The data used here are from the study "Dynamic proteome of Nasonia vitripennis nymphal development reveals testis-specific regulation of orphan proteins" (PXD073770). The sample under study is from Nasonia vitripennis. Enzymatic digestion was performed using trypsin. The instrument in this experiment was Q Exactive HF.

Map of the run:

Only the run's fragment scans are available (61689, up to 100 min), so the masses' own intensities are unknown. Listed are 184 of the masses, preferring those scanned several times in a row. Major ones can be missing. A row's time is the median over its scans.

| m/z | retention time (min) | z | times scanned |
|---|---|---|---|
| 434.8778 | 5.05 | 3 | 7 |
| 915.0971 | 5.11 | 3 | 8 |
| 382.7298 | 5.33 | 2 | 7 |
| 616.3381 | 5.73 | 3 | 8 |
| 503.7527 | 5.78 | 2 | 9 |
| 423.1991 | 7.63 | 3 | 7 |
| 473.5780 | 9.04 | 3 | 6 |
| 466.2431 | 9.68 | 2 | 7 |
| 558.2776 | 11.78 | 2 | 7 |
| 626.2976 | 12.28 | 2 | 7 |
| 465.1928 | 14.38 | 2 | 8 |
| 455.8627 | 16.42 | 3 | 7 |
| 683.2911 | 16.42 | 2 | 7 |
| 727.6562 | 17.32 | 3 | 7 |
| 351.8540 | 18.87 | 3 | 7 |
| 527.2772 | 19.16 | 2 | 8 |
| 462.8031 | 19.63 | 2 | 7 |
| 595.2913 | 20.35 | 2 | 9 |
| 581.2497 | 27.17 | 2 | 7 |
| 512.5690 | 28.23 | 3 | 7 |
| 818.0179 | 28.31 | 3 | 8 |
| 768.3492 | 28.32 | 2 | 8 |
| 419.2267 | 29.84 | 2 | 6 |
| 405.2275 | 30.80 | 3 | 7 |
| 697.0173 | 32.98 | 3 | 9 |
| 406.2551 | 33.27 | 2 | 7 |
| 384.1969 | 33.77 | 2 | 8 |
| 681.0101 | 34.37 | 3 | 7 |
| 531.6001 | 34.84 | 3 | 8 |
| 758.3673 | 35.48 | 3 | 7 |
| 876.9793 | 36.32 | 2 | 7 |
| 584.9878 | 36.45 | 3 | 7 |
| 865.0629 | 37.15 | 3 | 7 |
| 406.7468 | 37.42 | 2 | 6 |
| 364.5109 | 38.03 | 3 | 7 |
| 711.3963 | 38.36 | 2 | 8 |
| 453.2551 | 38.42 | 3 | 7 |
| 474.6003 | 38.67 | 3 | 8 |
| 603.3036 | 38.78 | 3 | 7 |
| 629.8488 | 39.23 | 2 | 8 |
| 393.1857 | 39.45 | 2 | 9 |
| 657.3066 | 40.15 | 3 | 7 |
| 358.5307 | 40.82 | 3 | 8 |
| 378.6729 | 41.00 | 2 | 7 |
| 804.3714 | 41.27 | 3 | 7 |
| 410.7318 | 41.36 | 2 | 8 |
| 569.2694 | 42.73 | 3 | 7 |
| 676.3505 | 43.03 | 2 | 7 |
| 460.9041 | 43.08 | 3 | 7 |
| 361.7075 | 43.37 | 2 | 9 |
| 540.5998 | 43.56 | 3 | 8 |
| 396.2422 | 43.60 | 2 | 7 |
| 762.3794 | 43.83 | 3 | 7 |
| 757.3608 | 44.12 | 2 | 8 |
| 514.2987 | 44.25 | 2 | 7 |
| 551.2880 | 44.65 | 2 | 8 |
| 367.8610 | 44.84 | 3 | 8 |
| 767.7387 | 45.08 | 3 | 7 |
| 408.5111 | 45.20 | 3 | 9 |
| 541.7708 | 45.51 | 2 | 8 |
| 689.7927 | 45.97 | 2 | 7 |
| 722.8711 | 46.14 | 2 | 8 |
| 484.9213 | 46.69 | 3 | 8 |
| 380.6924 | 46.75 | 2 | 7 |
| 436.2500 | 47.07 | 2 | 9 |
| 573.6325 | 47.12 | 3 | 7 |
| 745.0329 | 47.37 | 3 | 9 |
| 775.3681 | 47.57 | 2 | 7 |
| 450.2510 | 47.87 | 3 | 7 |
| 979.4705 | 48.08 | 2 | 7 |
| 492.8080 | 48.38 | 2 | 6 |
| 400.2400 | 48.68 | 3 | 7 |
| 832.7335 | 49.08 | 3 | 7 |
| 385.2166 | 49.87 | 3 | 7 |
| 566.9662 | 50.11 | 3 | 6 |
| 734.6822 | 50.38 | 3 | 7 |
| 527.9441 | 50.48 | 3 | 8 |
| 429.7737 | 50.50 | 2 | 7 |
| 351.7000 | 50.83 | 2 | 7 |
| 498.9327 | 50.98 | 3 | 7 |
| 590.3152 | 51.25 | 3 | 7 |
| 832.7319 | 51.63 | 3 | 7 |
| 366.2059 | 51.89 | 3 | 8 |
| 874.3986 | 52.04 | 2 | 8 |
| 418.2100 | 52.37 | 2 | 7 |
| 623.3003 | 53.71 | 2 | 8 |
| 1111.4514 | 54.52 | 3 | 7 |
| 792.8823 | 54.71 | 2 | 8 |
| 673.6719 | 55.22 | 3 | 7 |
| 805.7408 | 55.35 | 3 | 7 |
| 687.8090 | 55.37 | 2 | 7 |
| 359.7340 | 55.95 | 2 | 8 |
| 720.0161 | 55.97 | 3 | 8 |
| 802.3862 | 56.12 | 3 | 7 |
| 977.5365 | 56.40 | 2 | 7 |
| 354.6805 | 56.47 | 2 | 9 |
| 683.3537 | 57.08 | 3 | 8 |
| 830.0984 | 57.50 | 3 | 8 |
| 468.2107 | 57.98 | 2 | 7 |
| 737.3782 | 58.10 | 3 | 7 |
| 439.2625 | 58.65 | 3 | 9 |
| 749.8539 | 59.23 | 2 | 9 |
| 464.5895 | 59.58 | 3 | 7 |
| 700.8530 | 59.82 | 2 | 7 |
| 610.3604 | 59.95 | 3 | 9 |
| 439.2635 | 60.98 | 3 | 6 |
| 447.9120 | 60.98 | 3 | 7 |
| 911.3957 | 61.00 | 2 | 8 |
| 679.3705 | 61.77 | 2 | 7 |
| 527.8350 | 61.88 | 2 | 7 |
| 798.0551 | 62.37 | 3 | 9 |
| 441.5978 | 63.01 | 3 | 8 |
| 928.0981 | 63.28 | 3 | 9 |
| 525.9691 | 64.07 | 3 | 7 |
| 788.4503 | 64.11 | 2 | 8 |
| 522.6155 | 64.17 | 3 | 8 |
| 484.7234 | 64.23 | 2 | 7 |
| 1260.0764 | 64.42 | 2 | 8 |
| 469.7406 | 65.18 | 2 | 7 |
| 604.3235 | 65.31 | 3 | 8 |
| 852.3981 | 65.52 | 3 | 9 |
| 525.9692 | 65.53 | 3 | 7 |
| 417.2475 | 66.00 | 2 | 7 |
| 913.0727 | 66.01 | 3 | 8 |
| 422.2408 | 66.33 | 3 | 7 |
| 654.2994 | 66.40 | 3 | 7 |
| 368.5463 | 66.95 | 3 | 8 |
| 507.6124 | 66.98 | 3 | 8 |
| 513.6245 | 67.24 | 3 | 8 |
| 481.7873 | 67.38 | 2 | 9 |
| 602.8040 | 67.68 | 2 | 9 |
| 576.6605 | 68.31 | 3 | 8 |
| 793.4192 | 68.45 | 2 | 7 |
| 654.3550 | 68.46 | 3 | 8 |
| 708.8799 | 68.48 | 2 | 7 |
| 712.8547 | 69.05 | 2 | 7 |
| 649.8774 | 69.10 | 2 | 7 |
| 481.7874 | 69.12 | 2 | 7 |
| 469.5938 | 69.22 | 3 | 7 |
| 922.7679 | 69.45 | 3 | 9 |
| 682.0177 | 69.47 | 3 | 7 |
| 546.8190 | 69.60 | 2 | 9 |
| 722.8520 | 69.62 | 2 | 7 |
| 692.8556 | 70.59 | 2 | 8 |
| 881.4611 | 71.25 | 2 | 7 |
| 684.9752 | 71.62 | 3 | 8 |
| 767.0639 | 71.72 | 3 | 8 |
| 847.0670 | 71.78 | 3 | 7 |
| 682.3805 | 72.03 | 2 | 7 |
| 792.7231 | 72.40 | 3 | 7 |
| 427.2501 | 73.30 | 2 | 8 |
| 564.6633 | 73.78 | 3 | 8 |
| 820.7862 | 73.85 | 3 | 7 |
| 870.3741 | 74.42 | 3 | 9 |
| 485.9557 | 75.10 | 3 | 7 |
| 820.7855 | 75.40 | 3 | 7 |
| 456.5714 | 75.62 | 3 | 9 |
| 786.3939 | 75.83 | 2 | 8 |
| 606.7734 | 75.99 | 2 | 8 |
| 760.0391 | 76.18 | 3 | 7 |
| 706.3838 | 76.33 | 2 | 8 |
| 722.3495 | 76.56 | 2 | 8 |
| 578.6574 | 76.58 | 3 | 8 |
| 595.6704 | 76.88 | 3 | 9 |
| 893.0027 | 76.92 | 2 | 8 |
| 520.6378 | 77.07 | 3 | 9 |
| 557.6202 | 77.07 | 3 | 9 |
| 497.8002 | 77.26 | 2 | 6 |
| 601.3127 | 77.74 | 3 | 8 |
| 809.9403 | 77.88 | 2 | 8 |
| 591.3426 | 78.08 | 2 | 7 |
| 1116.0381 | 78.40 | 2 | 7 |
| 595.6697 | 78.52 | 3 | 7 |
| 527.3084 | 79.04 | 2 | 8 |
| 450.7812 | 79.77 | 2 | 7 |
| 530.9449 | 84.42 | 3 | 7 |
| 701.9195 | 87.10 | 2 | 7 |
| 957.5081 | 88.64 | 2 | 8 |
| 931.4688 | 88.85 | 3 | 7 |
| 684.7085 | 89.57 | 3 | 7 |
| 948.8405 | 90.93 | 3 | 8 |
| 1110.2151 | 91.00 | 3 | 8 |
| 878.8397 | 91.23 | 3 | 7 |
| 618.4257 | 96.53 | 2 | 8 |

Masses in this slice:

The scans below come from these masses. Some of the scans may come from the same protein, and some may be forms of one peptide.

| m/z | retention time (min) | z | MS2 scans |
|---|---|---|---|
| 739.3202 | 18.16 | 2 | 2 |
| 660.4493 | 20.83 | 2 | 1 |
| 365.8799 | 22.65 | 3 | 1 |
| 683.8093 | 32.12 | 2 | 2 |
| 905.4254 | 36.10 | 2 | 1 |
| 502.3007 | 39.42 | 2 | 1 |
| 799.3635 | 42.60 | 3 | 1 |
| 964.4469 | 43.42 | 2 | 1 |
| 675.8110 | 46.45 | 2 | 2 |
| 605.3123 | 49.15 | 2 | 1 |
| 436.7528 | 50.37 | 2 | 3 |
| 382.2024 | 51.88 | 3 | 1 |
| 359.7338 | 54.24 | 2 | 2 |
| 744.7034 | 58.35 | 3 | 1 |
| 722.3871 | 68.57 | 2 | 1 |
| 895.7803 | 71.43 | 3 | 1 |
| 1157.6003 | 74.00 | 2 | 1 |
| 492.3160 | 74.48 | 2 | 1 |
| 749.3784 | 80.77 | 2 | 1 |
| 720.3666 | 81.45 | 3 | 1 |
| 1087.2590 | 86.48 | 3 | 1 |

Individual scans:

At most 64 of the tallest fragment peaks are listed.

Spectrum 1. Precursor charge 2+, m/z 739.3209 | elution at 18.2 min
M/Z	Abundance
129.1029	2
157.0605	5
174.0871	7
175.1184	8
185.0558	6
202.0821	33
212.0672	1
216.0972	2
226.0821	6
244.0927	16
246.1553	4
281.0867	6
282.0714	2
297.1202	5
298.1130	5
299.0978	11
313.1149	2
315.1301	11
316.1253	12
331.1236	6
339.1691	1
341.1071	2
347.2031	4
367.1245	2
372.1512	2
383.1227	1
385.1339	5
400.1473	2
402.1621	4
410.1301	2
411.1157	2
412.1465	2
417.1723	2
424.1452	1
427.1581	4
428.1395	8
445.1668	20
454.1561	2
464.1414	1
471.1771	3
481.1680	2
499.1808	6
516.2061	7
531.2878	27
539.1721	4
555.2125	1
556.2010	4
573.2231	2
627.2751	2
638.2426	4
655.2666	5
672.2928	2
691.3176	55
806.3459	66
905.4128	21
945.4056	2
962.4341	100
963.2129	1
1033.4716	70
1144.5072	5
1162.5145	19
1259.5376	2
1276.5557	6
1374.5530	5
Annotation: 175.12 y1, 246.16 y2, 347.20 y3, 531.29 y5, 691.32 y6, 806.35 y7, 905.41 y8, 962.43 y9, 1033.47 y10, 1162.51 y11, 1276.56 y12, 202.08 b2, 316.13 b3, 445.17 b4, 516.21 b5, 573.22 b6, 672.29 b7, 945.41 y9-NH3, 1144.51 y11-H2O, 1259.54 y12-NH3, 185.06 b2-NH3, 298.11 b3-H2O, 299.10 b3-NH3, 427.16 b4-H2O, 428.14 b4-NH3, 499.18 b5-NH3, 555.21 b6-H2O, 556.20 b6-NH3, 655.27 b7-NH3, 174.09 a2, 417.17 a4, 216.10 internal NE-CO, 226.08 internal NE-H2O, 244.09 internal NE, 297.12 internal NEA-H2O, 313.11 internal SNE-H2O, 315.13 internal NEA, 331.12 internal SNE, 372.15 internal NEAG, 402.16 internal SNEA
Putative peptide: NSNEAGVDC(cam)PSTAR
Probability: 99%

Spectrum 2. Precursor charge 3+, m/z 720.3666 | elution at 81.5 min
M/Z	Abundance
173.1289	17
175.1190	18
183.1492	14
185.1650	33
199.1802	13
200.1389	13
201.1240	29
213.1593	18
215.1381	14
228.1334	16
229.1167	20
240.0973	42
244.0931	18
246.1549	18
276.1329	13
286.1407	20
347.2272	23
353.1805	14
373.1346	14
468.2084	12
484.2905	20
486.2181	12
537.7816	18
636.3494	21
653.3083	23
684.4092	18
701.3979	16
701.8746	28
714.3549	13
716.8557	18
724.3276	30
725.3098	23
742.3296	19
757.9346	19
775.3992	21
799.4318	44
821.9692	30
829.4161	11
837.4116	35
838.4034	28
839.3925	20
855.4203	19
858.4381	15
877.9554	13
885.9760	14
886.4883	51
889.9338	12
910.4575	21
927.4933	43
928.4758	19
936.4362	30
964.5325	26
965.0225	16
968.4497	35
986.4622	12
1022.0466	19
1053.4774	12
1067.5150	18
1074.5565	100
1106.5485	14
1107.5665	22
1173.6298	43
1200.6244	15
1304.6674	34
Annotation: 347.23 y3, 484.29 y4, 684.41 y6, 799.43 y7, 927.49 y8, 1074.56 y9, 537.78 y9(2+), 1173.63 y10, 1304.67 y11, 742.33 b6, 855.42 b7, 986.46 b8, 910.46 y8-NH3, 829.42 y14-NH3(2+), 240.10 b2-NH3, 353.18 b3-NH3, 468.21 b4-NH3, 724.33 b6-H2O, 725.31 b6-NH3, 837.41 b7-H2O, 838.40 b7-NH3, 968.45 b8-H2O, 1067.52 b9-H2O, 714.35 precursor-H2O(3+), 173.13 internal SL-CO, 201.12 internal SL, 229.12 internal LD, 244.09 internal DQ, 276.13 internal FQ, 373.13 internal DQE, 486.22 internal LDQE
Putative peptide: QQLDQELMVFQDSLHSLK
Probability: 99%

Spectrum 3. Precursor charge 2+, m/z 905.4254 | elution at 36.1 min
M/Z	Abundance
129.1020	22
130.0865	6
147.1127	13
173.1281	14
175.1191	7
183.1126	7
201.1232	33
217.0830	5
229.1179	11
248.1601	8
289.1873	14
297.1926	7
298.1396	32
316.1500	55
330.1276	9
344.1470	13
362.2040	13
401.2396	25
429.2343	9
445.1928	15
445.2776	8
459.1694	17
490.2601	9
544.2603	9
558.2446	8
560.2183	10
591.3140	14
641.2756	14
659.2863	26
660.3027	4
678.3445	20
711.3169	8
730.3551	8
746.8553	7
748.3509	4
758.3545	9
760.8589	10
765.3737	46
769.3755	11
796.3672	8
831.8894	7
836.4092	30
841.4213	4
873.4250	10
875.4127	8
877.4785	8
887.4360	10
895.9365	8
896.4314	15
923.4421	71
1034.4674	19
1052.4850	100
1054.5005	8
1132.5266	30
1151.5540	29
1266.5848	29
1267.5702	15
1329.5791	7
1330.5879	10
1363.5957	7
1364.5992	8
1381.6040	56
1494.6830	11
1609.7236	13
Annotation: 147.11 y1, 248.16 y2, 362.20 y3, 490.26 y4, 591.31 y5, 678.34 y6, 765.37 y7, 836.41 y8, 923.44 y9, 1052.49 y10, 1151.55 y11, 1266.58 y12, 1381.60 y13, 1494.68 y14, 1609.72 y15, 201.12 b2, 316.15 b3, 429.23 b4, 544.26 b5, 659.29 b6, 758.35 b7, 129.10 y1-H2O, 130.09 y1-NH3, 748.35 y7-NH3, 1034.47 y10-H2O, 1363.60 y13-H2O, 183.11 b2-H2O, 298.14 b3-H2O, 641.28 b6-H2O, 173.13 a2, 401.24 a4, 217.08 internal TD, 229.12 internal DI, 330.13 internal DDV, 344.15 internal DID, 445.19 internal TDID, 459.17 internal DIDD, 1364.60 y13-H2O isotope
Putative peptide: VTDIDDVESASSTQNTK
Probability: 99%

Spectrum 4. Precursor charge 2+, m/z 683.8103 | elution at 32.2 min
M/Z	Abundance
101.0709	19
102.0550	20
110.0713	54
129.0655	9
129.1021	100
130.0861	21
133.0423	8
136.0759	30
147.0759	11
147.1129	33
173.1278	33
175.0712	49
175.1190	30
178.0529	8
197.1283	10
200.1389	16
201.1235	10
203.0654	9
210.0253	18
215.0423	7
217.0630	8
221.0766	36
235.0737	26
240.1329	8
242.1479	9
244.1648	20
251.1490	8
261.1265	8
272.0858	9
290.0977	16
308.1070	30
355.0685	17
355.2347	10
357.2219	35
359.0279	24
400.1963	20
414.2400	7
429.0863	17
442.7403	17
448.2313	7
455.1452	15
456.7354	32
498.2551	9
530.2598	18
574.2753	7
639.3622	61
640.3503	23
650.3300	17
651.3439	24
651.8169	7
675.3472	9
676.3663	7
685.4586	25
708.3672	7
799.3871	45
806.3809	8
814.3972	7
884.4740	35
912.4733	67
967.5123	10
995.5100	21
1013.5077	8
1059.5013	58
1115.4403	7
Annotation: 221.08 y2, 308.11 y3, 455.15 y4, 201.12 b2, 357.22 b3, 414.24 b4, 639.36 b6, 799.39 b7, 400.20 b7(2+), 912.47 b8, 456.74 b8(2+), 1059.50 b9, 530.26 b9(2+), 203.07 y2-H2O, 290.10 y3-H2O, 448.23 b8-NH3(2+), 995.51 b9-CH4SO, 173.13 a2, 884.47 a8, 101.07 Imm-Q, 133.04 Imm-C(cam)
Putative peptide: SLRGPQC(cam)LM(ox)SSD
Probability: 99%

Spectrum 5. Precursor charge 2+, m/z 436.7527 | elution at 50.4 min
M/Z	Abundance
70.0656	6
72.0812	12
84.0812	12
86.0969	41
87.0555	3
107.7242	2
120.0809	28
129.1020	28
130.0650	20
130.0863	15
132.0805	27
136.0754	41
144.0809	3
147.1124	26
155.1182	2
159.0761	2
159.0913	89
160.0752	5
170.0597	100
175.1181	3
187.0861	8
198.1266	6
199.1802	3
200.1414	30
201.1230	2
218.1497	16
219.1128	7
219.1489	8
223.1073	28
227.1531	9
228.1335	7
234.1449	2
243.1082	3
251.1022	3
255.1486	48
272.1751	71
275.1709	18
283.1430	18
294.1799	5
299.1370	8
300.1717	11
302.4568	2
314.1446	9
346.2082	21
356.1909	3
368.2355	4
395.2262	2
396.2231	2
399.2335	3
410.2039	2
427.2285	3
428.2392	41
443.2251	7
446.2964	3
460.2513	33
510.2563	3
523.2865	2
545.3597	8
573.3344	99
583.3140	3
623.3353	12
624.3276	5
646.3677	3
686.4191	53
Annotation: 147.11 y1, 218.15 y2, 275.17 y3, 346.21 y4, 460.25 y5, 573.33 y6, 686.42 y7, 300.17 b2, 129.10 y1-H2O, 130.09 y1-NH3, 201.12 y2-NH3, 443.23 y5-NH3, 272.18 a2, 428.24 precursor-NH3(2+), 228.13 internal LN, 243.11 internal NAG, 314.14 internal NAGA, 356.19 internal LNAG, 84.08 Imm-K-NH3, 86.10 Imm-L/I, 87.06 Imm-N, 159.09 Imm-W
Putative peptide: WLLNAGAK
Probability: 99%

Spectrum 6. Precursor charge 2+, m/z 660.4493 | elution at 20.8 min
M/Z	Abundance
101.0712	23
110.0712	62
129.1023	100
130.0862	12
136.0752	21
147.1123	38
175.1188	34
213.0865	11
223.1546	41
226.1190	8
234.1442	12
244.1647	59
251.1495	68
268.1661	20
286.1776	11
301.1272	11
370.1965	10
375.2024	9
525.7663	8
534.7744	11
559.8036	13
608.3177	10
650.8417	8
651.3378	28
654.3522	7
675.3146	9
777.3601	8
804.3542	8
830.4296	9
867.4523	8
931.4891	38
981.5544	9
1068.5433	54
Annotation: no ion series assigned
Putative peptide: none found

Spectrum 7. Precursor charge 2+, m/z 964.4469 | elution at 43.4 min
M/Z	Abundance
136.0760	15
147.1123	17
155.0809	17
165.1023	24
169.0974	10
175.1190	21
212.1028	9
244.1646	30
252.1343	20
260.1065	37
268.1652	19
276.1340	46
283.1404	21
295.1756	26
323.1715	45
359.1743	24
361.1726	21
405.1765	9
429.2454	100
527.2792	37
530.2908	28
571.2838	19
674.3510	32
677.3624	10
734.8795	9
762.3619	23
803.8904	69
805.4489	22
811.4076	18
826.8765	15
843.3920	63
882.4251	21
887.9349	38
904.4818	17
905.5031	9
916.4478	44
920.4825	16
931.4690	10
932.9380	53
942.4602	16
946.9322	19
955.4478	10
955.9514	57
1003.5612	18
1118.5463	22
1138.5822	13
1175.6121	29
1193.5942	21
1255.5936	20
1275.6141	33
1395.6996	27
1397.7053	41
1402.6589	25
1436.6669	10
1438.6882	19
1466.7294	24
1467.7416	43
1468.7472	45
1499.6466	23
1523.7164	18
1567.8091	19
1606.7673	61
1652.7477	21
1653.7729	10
Annotation: 147.11 y1, 429.25 y4, 530.29 y5, 677.36 y6, 805.45 y7, 920.48 y8, 1193.59 y10, 1436.67 y12, 1523.72 y13, 762.36 y13(2+), 1652.75 y14, 826.88 y14(2+), 276.13 b2, 405.18 b3, 1499.65 b12, 955.45 precursor-H2O(2+), 283.14 internal PNA
Putative peptide: FQESNEC(cam)LDKFTPNAK
Probability: 99%

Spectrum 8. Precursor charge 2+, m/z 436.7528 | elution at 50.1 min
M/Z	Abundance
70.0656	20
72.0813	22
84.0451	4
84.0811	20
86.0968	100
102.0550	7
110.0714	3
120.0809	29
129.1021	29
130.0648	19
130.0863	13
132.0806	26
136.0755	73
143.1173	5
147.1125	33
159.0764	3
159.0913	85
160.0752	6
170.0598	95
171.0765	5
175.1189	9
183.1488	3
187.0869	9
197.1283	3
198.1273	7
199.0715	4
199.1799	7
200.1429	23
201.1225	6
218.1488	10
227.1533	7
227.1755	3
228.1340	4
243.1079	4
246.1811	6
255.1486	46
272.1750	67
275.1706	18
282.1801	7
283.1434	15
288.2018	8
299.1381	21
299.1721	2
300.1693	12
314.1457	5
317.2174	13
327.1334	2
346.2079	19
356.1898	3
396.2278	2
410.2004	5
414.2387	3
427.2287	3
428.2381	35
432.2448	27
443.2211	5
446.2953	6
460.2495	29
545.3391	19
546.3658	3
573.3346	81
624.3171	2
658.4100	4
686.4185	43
The same precursor as scan 5 and at about the same time. The peaks in common include scan 5's b2, y1, y2, y3, y4, y5, y6 and y7.
Annotation: 147.11 y1, 218.15 y2, 275.17 y3, 346.21 y4, 460.25 y5, 573.33 y6, 686.42 y7, 300.17 b2, 129.10 y1-H2O, 130.09 y1-NH3, 201.12 y2-NH3, 443.22 y5-NH3, 272.18 a2, 428.24 precursor-NH3(2+), 199.18 internal LL-CO, 227.18 internal LL, 228.13 internal LN, 243.11 internal NAG, 299.17 internal LNA, 314.15 internal NAGA, 356.19 internal LNAG, 84.08 Imm-K-NH3, 86.10 Imm-L/I, 159.09 Imm-W
Putative peptide: WLLNAGAK
Probability: 99%

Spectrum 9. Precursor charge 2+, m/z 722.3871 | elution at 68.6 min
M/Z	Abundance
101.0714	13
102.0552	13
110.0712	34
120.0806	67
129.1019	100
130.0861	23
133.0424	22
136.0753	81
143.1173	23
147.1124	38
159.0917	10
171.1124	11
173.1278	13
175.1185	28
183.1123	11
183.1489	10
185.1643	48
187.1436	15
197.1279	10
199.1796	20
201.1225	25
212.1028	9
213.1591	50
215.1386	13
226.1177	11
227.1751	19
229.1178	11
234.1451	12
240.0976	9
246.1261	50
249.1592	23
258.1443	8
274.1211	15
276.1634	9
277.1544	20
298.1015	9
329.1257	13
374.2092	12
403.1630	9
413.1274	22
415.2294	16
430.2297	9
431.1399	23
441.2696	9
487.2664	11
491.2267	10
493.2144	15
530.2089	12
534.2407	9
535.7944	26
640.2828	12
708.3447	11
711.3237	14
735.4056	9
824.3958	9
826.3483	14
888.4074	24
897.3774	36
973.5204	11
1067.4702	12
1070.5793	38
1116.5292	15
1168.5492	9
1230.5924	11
Annotation: 147.11 y1, 888.41 y8, 213.16 b2, 441.27 b4, 129.10 y1-H2O, 130.09 y1-NH3, 258.14 y2-H2O, 185.16 a2, 102.06 Imm-E, 136.08 Imm-Y
Putative peptide: VLIDIGTGYYAEK via the M+2 peak
Probability: 85%

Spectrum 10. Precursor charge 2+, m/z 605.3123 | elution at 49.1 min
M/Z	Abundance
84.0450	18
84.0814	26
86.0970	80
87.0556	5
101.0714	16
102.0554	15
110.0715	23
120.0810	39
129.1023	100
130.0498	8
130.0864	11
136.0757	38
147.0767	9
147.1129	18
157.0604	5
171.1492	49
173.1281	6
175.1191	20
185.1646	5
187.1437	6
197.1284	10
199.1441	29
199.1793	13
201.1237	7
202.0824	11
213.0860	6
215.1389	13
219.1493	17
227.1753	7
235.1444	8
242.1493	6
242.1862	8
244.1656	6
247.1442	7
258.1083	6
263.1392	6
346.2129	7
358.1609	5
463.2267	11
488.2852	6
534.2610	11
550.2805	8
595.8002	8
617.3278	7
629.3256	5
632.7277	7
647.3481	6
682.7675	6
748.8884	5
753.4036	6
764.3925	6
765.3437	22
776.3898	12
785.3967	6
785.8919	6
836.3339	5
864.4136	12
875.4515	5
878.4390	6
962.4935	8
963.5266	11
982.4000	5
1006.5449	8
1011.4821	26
Annotation: 147.11 y1, 765.34 y6, 864.41 y7, 1011.48 y8, 199.14 b2, 346.21 b3, 129.10 y1-H2O, 130.09 y1-NH3, 171.15 a2, 84.05 Imm-E-H2O, 84.08 Imm-K-NH3, 101.07 Imm-Q, 102.06 Imm-E, 120.08 Imm-F
Putative peptide: VVFVTEQMEK
Probability: 90%
Probable second peptide in the scan: LKLDEIHSVELAGGSSR, charge 3, m/z 604.33; its peaks: 175.12 y1, 242.19 b2, 463.23 y5, 534.26 y6, 647.35 y7, 776.39 y8, 962.49 y10

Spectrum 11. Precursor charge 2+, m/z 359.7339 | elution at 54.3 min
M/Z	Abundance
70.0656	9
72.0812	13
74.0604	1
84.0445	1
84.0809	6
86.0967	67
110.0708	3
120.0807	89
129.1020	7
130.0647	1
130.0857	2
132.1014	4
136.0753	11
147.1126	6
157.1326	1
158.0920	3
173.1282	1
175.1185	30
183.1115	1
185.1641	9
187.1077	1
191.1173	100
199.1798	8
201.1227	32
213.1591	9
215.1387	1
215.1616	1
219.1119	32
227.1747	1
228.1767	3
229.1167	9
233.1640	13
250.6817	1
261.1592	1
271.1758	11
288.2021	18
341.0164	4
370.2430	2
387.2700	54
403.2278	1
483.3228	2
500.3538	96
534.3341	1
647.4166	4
Annotation: no ion series assigned
Putative peptide: none found

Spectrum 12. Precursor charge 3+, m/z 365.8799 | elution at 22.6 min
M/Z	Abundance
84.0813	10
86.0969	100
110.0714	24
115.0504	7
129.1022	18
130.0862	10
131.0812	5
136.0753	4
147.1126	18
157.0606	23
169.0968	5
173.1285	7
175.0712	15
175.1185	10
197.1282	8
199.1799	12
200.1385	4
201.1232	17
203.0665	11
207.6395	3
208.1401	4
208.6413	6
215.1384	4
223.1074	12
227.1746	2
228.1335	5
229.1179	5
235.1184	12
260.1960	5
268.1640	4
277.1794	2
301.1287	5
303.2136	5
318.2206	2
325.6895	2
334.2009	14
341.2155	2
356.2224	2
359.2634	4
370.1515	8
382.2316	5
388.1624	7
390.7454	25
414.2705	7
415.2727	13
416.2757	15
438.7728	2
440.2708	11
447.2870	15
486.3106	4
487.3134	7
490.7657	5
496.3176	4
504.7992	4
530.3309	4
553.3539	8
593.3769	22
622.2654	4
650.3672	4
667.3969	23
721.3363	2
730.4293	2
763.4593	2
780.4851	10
Annotation: 175.12 y1, 303.21 y2, 440.27 y3, 553.35 y4, 277.18 y4(2+), 667.40 y5, 334.20 y5(2+), 780.49 y6, 390.75 y6(2+), 447.29 y7(2+), 504.80 y8(2+), 203.07 b2, 650.37 y5-NH3, 325.69 y5-NH3(2+), 763.46 y6-NH3, 382.23 y6-NH3(2+), 438.77 y7-NH3(2+), 175.07 a2, 199.18 internal IL-CO, 200.14 internal LN-CO, 201.12 internal DI-CO, 227.17 internal IL, 228.13 internal LN, 229.12 internal DI, 341.22 internal ILN, 84.08 Imm-K-NH3, 86.10 Imm-L/I, 110.07 Imm-H
Putative peptide: SDILNLHKR
Probability: 99%

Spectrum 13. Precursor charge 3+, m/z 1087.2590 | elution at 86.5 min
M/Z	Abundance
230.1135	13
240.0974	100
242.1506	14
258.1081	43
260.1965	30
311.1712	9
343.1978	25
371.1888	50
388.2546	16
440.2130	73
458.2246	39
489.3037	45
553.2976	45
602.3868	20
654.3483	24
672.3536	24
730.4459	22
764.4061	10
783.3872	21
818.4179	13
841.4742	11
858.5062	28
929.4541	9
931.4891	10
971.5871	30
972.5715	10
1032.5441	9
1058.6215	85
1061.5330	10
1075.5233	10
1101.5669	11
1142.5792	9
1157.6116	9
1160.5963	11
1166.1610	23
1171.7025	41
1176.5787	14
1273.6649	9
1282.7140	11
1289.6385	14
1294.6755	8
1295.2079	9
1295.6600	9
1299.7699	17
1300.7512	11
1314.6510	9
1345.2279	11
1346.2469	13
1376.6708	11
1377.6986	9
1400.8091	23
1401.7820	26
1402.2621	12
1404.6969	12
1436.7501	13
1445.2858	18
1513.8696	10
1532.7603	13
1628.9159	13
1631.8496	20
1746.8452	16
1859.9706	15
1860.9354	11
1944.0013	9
Annotation: 260.20 y2, 388.25 y3, 489.30 y4, 602.39 y5, 730.45 y6, 858.51 y7, 971.59 y8, 1058.62 y9, 1171.70 y10, 1299.77 y11, 1400.81 y12, 1513.87 y13, 1628.92 y14, 1166.16 y20(2+), 1345.23 y23(2+), 1401.78 y24(2+), 1445.29 y25(2+), 258.11 b2, 371.19 b3, 458.22 b4, 672.35 b6, 929.45 b8, 1404.70 b12, 1532.76 b13, 1631.85 b14, 1746.85 b15, 1859.97 b16, 1101.57 b19(2+), 1436.75 b25(2+), 841.47 y7-NH3, 240.10 b2-H2O, 440.21 b4-H2O, 553.30 b5-H2O, 654.35 b6-H2O, 783.39 b7-H2O, 1377.70 b24-NH3(2+), 230.11 a2, 343.20 a3, 242.15 internal QI
Putative peptide: (ac)-SQISLTEQPHLQQVDLTQLSLQQLTQLK
Probability: 99%

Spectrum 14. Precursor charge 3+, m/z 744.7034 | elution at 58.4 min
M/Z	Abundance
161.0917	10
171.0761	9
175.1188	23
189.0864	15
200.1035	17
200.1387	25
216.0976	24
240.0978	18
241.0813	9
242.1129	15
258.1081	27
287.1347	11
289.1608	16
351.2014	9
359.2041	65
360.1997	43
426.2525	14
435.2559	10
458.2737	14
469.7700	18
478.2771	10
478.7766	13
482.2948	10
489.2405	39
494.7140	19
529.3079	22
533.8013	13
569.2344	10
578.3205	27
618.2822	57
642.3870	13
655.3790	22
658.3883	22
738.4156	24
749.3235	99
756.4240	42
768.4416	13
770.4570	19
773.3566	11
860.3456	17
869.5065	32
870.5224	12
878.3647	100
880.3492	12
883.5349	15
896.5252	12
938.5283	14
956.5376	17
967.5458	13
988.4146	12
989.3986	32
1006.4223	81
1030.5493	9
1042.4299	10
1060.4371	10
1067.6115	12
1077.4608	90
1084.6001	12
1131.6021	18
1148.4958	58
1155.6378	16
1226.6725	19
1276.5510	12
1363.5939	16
Annotation: 175.12 y1, 289.16 y2, 360.20 y3, 489.24 y4, 618.28 y5, 749.32 y6, 878.36 y7, 1006.42 y8, 1077.46 y9, 1148.50 y10, 1276.55 y11, 1363.59 y12, 189.09 b2, 655.38 b7, 756.42 b8, 869.51 b9, 435.26 b9(2+), 956.54 b10, 478.78 b10(2+), 1084.60 b11, 1155.64 b12, 578.32 b12(2+), 1226.67 b13, 988.41 y8-H2O, 989.40 y8-NH3, 494.71 y8-H2O(2+), 1060.44 y9-NH3, 171.08 b2-H2O, 242.11 b3-H2O, 738.42 b8-H2O, 426.25 b9-H2O(2+), 938.53 b10-H2O, 469.77 b10-H2O(2+), 533.80 b11-H2O(2+), 161.09 a2, 200.10 internal QA, 200.14 internal AK, 216.10 internal SQ, 240.10 internal QE-H2O, 258.11 internal QE, 287.13 internal SQA, 482.29 internal PGLTL
Putative peptide: STAKPGLTLSQAAQEMEEANR
Probability: 99%

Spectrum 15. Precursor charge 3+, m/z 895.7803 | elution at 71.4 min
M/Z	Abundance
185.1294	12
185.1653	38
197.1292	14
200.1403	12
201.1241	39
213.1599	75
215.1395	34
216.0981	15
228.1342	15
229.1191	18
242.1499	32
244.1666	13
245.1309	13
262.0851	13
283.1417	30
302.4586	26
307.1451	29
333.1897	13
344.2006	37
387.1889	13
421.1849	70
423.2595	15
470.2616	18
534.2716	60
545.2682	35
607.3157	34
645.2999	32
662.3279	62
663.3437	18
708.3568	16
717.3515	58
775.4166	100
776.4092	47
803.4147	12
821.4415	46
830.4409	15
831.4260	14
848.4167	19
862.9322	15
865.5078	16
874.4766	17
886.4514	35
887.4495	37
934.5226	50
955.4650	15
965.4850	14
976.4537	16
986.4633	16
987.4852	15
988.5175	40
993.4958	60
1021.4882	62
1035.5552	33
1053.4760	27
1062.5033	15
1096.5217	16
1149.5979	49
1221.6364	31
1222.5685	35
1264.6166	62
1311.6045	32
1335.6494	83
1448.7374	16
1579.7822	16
Annotation: 307.15 y2, 421.18 y3, 534.27 y4, 662.33 y5, 775.42 y6, 874.48 y7, 988.52 y8, 607.32 b5, 708.36 b6, 821.44 b7, 934.52 b8, 1035.56 b9, 1221.64 b11, 848.42 b15(2+), 645.30 y5-NH3, 803.41 b7-H2O
Putative peptide: KYSEVTLLTGEEDETNVLQINC(cam)K via the M+2 peak
Probability: 99%

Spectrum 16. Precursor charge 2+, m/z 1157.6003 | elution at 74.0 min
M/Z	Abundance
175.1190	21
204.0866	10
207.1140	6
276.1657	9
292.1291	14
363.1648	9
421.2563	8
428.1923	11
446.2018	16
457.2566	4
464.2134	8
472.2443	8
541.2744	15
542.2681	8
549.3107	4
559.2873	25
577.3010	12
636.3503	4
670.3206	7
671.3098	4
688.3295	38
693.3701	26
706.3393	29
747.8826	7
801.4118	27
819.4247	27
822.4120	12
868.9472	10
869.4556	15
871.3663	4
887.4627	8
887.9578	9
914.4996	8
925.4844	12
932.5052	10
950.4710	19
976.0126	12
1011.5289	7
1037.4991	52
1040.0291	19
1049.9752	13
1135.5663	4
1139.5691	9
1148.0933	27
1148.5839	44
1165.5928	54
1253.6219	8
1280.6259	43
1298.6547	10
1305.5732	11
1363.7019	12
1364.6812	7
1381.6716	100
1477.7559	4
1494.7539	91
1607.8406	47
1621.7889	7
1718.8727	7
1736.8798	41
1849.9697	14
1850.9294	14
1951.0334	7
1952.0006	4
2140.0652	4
Annotation: no ion series assigned
Putative peptide: unknown

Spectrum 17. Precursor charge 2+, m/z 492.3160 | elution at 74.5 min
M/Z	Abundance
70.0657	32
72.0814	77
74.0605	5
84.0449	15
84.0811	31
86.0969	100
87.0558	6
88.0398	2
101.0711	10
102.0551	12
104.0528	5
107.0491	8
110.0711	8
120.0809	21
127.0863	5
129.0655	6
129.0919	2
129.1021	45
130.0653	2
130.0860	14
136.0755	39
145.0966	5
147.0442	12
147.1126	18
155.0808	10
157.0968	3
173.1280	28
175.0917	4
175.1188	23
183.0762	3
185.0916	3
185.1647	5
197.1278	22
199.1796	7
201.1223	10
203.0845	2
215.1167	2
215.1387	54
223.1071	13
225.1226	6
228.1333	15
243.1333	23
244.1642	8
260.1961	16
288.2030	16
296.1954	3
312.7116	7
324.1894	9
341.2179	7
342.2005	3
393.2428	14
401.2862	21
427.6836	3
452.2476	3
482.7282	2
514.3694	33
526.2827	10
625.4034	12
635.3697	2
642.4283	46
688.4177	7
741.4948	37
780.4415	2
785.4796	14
Annotation: 175.12 y1, 288.20 y2, 401.29 y3, 514.37 y4, 642.43 y5, 741.49 y6, 243.13 b2, 342.20 b3, 625.40 y5-NH3, 225.12 b2-H2O, 324.19 b3-H2O, 452.25 b4-H2O, 102.06 a1, 215.14 a2, 228.13 internal VQ, 341.22 internal IVQ, 72.08 Imm-V, 84.04 Imm-E-H2O, 86.10 Imm-L/I, 101.07 Imm-Q
Putative peptide: EIVQLLLR
Probability: 99%

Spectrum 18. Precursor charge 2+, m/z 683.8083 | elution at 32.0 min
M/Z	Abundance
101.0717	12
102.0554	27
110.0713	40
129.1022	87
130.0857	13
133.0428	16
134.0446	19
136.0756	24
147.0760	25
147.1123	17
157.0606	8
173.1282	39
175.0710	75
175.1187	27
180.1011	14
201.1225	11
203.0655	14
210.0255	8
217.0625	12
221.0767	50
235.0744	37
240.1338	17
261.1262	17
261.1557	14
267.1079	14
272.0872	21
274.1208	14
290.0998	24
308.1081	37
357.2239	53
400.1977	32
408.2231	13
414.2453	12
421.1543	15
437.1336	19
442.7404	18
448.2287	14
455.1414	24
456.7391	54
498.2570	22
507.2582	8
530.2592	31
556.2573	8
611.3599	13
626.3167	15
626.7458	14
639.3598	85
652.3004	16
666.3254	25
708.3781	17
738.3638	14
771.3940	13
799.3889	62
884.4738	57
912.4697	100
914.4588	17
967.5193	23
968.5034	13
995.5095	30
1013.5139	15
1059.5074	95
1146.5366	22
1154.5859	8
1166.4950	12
The same precursor as scan 4 and at about the same time. Shared peaks include that scan's b7(2+), b8, b8(2+), b9, b9(2+), y2, y3 and y4.
Annotation: 134.04 y1, 221.08 y2, 308.11 y3, 455.14 y4, 1166.50 y10, 201.12 b2, 357.22 b3, 414.25 b4, 639.36 b6, 799.39 b7, 400.20 b7(2+), 912.47 b8, 456.74 b8(2+), 1059.51 b9, 530.26 b9(2+), 1146.54 b10, 203.07 y2-H2O, 290.10 y3-H2O, 437.13 y4-H2O, 448.23 b8-NH3(2+), 995.51 b9-CH4SO, 173.13 a2, 611.36 a6, 771.39 a7, 884.47 a8, 147.08 internal SS-CO, 157.06 internal SS-H2O, 175.07 internal SS, 217.06 internal M(ox)S-H2O, 235.07 internal M(ox)S, 261.13 internal LM(ox), 274.12 internal C(cam)L, 421.15 internal C(cam)LM(ox), 101.07 Imm-Q, 133.04 Imm-C(cam)
Putative peptide: SLRGPQC(cam)LM(ox)SSD
Probability: 99%

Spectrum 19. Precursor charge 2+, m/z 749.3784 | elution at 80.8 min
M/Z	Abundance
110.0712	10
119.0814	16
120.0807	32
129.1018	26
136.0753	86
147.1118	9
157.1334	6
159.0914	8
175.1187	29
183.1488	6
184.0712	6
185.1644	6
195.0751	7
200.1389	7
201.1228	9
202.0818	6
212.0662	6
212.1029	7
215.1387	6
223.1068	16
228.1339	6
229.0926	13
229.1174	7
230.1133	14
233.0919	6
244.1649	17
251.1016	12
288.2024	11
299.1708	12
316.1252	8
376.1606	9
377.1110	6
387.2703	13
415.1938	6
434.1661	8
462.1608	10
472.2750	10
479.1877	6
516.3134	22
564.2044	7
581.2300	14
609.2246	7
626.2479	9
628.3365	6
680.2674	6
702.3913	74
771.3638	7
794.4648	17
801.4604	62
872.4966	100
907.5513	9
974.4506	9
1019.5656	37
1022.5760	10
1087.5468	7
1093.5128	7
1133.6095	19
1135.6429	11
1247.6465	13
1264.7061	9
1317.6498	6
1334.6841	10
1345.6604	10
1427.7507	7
Annotation: 175.12 y1, 288.20 y2, 387.27 y3, 516.31 y4, 702.39 y5, 801.46 y6, 872.50 y7, 1019.57 y8, 1133.61 y9, 1247.65 y10, 1334.68 y11, 251.10 b2, 479.19 b4, 1317.65 y11-NH3, 233.09 b2-H2O, 462.16 b4-NH3, 609.22 b5-NH3, 680.27 b6-NH3, 223.11 a2, 184.07 internal SN-H2O, 201.12 internal EV-CO, 202.08 internal SN, 229.09 internal NN, 229.12 internal EV, 316.13 internal SNN, 376.16 internal NNF, 415.19 internal VWE, 120.08 Imm-F, 136.08 Imm-Y, 159.09 Imm-W
Putative peptide: YSNNFAVWEVIR
Probability: 99%
Probable second peptide in the scan: TQQTLTFYELDLGLNHVVR, charge 3, m/z 749.73; its peaks: 230.11 b2, 794.46 y7, 907.55 y8, 1022.58 y9, 1264.71 y11

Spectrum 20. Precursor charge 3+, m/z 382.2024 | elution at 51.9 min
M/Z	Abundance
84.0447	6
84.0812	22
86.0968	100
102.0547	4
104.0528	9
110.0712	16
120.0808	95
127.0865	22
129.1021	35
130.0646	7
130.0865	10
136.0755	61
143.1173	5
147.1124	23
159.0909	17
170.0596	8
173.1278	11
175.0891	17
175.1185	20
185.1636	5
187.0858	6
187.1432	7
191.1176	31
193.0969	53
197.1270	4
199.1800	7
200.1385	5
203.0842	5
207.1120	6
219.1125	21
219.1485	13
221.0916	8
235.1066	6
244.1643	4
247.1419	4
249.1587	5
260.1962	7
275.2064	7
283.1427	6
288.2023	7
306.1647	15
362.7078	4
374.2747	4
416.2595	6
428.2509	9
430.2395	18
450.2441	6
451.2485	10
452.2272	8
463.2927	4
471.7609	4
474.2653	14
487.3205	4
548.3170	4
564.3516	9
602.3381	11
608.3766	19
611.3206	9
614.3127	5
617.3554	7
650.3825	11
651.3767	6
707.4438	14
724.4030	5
Annotation: 175.12 y1, 474.27 y4, 611.32 y5, 306.16 y5(2+), 724.40 y6, 362.71 y6(2+), 471.76 y8(2+), 203.08 b2, 175.09 a2, 84.04 Imm-E-H2O, 86.10 Imm-L/I, 102.05 Imm-E, 104.05 Imm-M, 110.07 Imm-H, 120.08 Imm-F
Putative peptide: AMAFLHGLER
Probability: 99%

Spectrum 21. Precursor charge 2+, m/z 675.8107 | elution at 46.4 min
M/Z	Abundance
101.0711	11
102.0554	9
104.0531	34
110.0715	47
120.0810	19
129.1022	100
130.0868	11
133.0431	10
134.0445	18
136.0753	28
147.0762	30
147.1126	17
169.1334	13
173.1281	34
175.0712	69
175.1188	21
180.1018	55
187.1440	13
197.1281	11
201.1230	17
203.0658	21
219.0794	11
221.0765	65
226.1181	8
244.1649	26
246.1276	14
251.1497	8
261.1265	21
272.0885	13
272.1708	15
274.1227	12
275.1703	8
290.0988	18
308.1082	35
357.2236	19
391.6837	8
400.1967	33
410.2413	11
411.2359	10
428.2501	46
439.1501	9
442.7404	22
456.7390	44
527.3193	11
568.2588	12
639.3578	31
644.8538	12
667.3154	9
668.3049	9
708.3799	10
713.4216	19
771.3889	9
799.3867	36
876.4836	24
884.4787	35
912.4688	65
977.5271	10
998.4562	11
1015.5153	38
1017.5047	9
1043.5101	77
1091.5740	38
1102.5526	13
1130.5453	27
Against scan 18, the neutral mass is about 16.00 Da lighter. The peaks in common include that scan's b6, b7, b7(2+), b8, b8(2+), y1, y2 and y3. Shifted by that mass: that scan's b9 to 1043.51, b10 to 1130.55, y4 to 439.15.
Annotation: 134.04 y1, 221.08 y2, 308.11 y3, 439.15 y4, 201.12 b2, 357.22 b3, 639.36 b6, 799.39 b7, 400.20 b7(2+), 912.47 b8, 456.74 b8(2+), 1043.51 b9, 1130.55 b10, 203.07 y2-H2O, 290.10 y3-H2O, 391.68 b7-NH3(2+), 173.13 a2, 771.39 a7, 884.48 a8, 1015.52 a9, 1102.55 a10, 101.07 Imm-Q, 104.05 Imm-M, 133.04 Imm-C(cam)
Putative peptide: SLRGPQC(cam)LMSSD
Probability: 99%
Probable second peptide in the scan: IM(ox)NTYSVVPSPK, charge 2, m/z 676.35; its peaks: 147.11 y1, 244.16 y2, 261.13 b2, 428.25 y4, 527.32 y5, 713.42 y7, 876.48 y8, 977.53 y9, 1091.57 y10

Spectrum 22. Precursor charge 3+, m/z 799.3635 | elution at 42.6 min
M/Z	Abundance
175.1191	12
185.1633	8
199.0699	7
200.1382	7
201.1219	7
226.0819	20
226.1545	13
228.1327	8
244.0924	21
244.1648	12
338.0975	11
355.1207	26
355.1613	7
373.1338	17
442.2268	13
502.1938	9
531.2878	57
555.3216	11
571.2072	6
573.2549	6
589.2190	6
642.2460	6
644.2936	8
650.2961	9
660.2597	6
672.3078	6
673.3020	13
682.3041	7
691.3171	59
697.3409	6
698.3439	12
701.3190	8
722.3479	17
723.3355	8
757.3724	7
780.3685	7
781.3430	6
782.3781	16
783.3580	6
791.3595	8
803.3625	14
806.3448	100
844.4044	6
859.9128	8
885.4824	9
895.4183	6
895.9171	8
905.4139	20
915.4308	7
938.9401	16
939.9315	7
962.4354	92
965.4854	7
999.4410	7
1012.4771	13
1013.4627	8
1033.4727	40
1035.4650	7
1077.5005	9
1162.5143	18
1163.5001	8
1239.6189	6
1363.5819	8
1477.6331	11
Compared with scan 1, the neutral mass is about 918.44 Da heavier. Recurring here: that scan's y1, y5, y6, y7, y8, y9, y10 and y11.
Annotation: 175.12 y1, 531.29 y5, 691.32 y6, 806.34 y7, 905.41 y8, 962.44 y9, 1033.47 y10, 1162.51 y11, 1363.58 y13, 1477.63 y14, 803.36 y15(2+), 859.91 y16(2+), 895.42 y17(2+), 938.94 y18(2+), 1012.48 y19(2+), 244.09 b2, 373.13 b3, 791.36 b7, 682.30 b12(2+), 673.30 y6-H2O, 226.08 b2-H2O, 355.12 b3-H2O, 502.19 b4-H2O, 589.22 b5-H2O, 660.26 b6-H2O, 228.13 internal AGV, 895.92 y17(2+) isotope
Putative peptide: ENEFSALKNSNEAGVDC(cam)PSTAR
Probability: 99%

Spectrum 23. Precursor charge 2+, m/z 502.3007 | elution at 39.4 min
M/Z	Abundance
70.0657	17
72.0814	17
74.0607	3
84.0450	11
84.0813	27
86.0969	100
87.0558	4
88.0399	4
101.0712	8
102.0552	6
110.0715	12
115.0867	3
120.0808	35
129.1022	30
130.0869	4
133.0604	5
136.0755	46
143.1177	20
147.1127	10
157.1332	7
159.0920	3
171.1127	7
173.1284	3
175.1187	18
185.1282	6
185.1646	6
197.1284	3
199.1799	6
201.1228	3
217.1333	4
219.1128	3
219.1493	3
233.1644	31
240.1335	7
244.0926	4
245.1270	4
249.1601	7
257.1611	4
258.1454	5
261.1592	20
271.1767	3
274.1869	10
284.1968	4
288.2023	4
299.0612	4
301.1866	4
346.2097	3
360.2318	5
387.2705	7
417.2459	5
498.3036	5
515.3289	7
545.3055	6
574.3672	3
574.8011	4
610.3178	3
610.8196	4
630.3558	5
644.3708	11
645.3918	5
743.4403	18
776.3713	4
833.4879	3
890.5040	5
Annotation: 147.11 y1, 346.21 y3, 417.25 y4, 545.31 y5, 644.37 y6, 743.44 y7, 890.50 y8, 261.16 b2, 360.23 b3, 129.10 y1-H2O, 130.09 y1-NH3, 257.16 y2-H2O, 258.15 y2-NH3, 233.16 a2, 72.08 Imm-V, 84.05 Imm-Q-NH3, 84.08 Imm-K-NH3, 86.10 Imm-L/I, 101.07 Imm-Q, 120.08 Imm-F
Putative peptide: IFVVQAAQK
Probability: 99%

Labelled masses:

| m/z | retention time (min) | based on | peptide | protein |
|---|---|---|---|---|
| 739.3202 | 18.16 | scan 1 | NSNEAGVDC(cam)PSTAR | UDP-N-acetylglucosamine diphosphorylase (A0A7M7G7M0) |
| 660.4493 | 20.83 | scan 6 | unassigned | - |
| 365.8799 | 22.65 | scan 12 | SDILNLHKR | UDP-N-acetylglucosamine diphosphorylase (A0A7M7G7M0) |
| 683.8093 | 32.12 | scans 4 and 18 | SLRGPQC(cam)LM(ox)SSD | UDP-N-acetylglucosamine diphosphorylase (A0A7M7G7M0) |
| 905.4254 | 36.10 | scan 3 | VTDIDDVESASSTQNTK | RanBD1 domain-containing protein (A0A7M7HC47) |
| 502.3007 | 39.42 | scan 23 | IFVVQAAQK | RanBD1 domain-containing protein (A0A7M7HC47) |
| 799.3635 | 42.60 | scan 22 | ENEFSALKNSNEAGVDC(cam)PSTAR | UDP-N-acetylglucosamine diphosphorylase (A0A7M7G7M0) |
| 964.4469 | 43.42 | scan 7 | FQESNEC(cam)LDKFTPNAK | Prefoldin subunit 5 (A0A7M7LK25) |
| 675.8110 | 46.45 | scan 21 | SLRGPQC(cam)LMSSD | UDP-N-acetylglucosamine diphosphorylase (A0A7M7G7M0) |
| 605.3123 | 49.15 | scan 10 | VVFVTEQMEK | Prefoldin subunit 5 (A0A7M7LK25) |
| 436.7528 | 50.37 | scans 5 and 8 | WLLNAGAK | UDP-N-acetylglucosamine diphosphorylase (A0A7M7G7M0) |
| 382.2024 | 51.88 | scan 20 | AMAFLHGLER | Protein kinase domain-containing protein (A0A7M7G9Q6) |
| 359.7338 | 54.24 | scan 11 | unassigned | - |
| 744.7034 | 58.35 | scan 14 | STAKPGLTLSQAAQEMEEANR | RanBD1 domain-containing protein (A0A7M7HC47) |
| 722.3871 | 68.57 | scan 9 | VLIDIGTGYYAEK via the M+2 peak | Prefoldin subunit 5 (A0A7M7LK25) |
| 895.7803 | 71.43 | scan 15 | KYSEVTLLTGEEDETNVLQINC(cam)K via the M+2 peak | RanBD1 domain-containing protein (A0A7M7HC47) |
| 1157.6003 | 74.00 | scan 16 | unassigned | - |
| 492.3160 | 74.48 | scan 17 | EIVQLLLR | Protein kinase domain-containing protein (A0A7M7G9Q6) |
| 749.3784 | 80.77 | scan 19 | YSNNFAVWEVIR | UDP-N-acetylglucosamine diphosphorylase (A0A7M7G7M0) |
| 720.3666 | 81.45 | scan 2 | QQLDQELMVFQDSLHSLK | Prefoldin subunit 5 (A0A7M7LK25) |
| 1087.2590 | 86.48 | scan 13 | (ac)-SQISLTEQPHLQQVDLTQLSLQQLTQLK | Prefoldin subunit 5 (A0A7M7LK25) |

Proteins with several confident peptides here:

- Scans 1, 4, 5, 8, 12, 18, 19, 21 and 22: 6 peptides of UDP-N-acetylglucosamine diphosphorylase (100118725, A0A7M7G7M0). These scans cover residues 387-437 and 464-475 of its 475 residues.
- Scans 2, 7, 9, 10 and 13: 5 peptides of Prefoldin subunit 5 (100116199, A0A7M7LK25). These scans cover residues 2-47, 53-68, 92-104 and 117-126 of its 158 residues.
- Scans 3, 14, 15 and 23: 4 peptides of RanBD1 domain-containing protein (A0A7M7HC47). These scans cover residues 182-198, 309-329, 334-356 and 429-437 of its 466 residues.
- Scans 17 and 20: 2 peptides of Protein kinase domain-containing protein (100116422, A0A7M7G9Q6). These scans cover residues 81-88 and 301-310 of its 449 residues.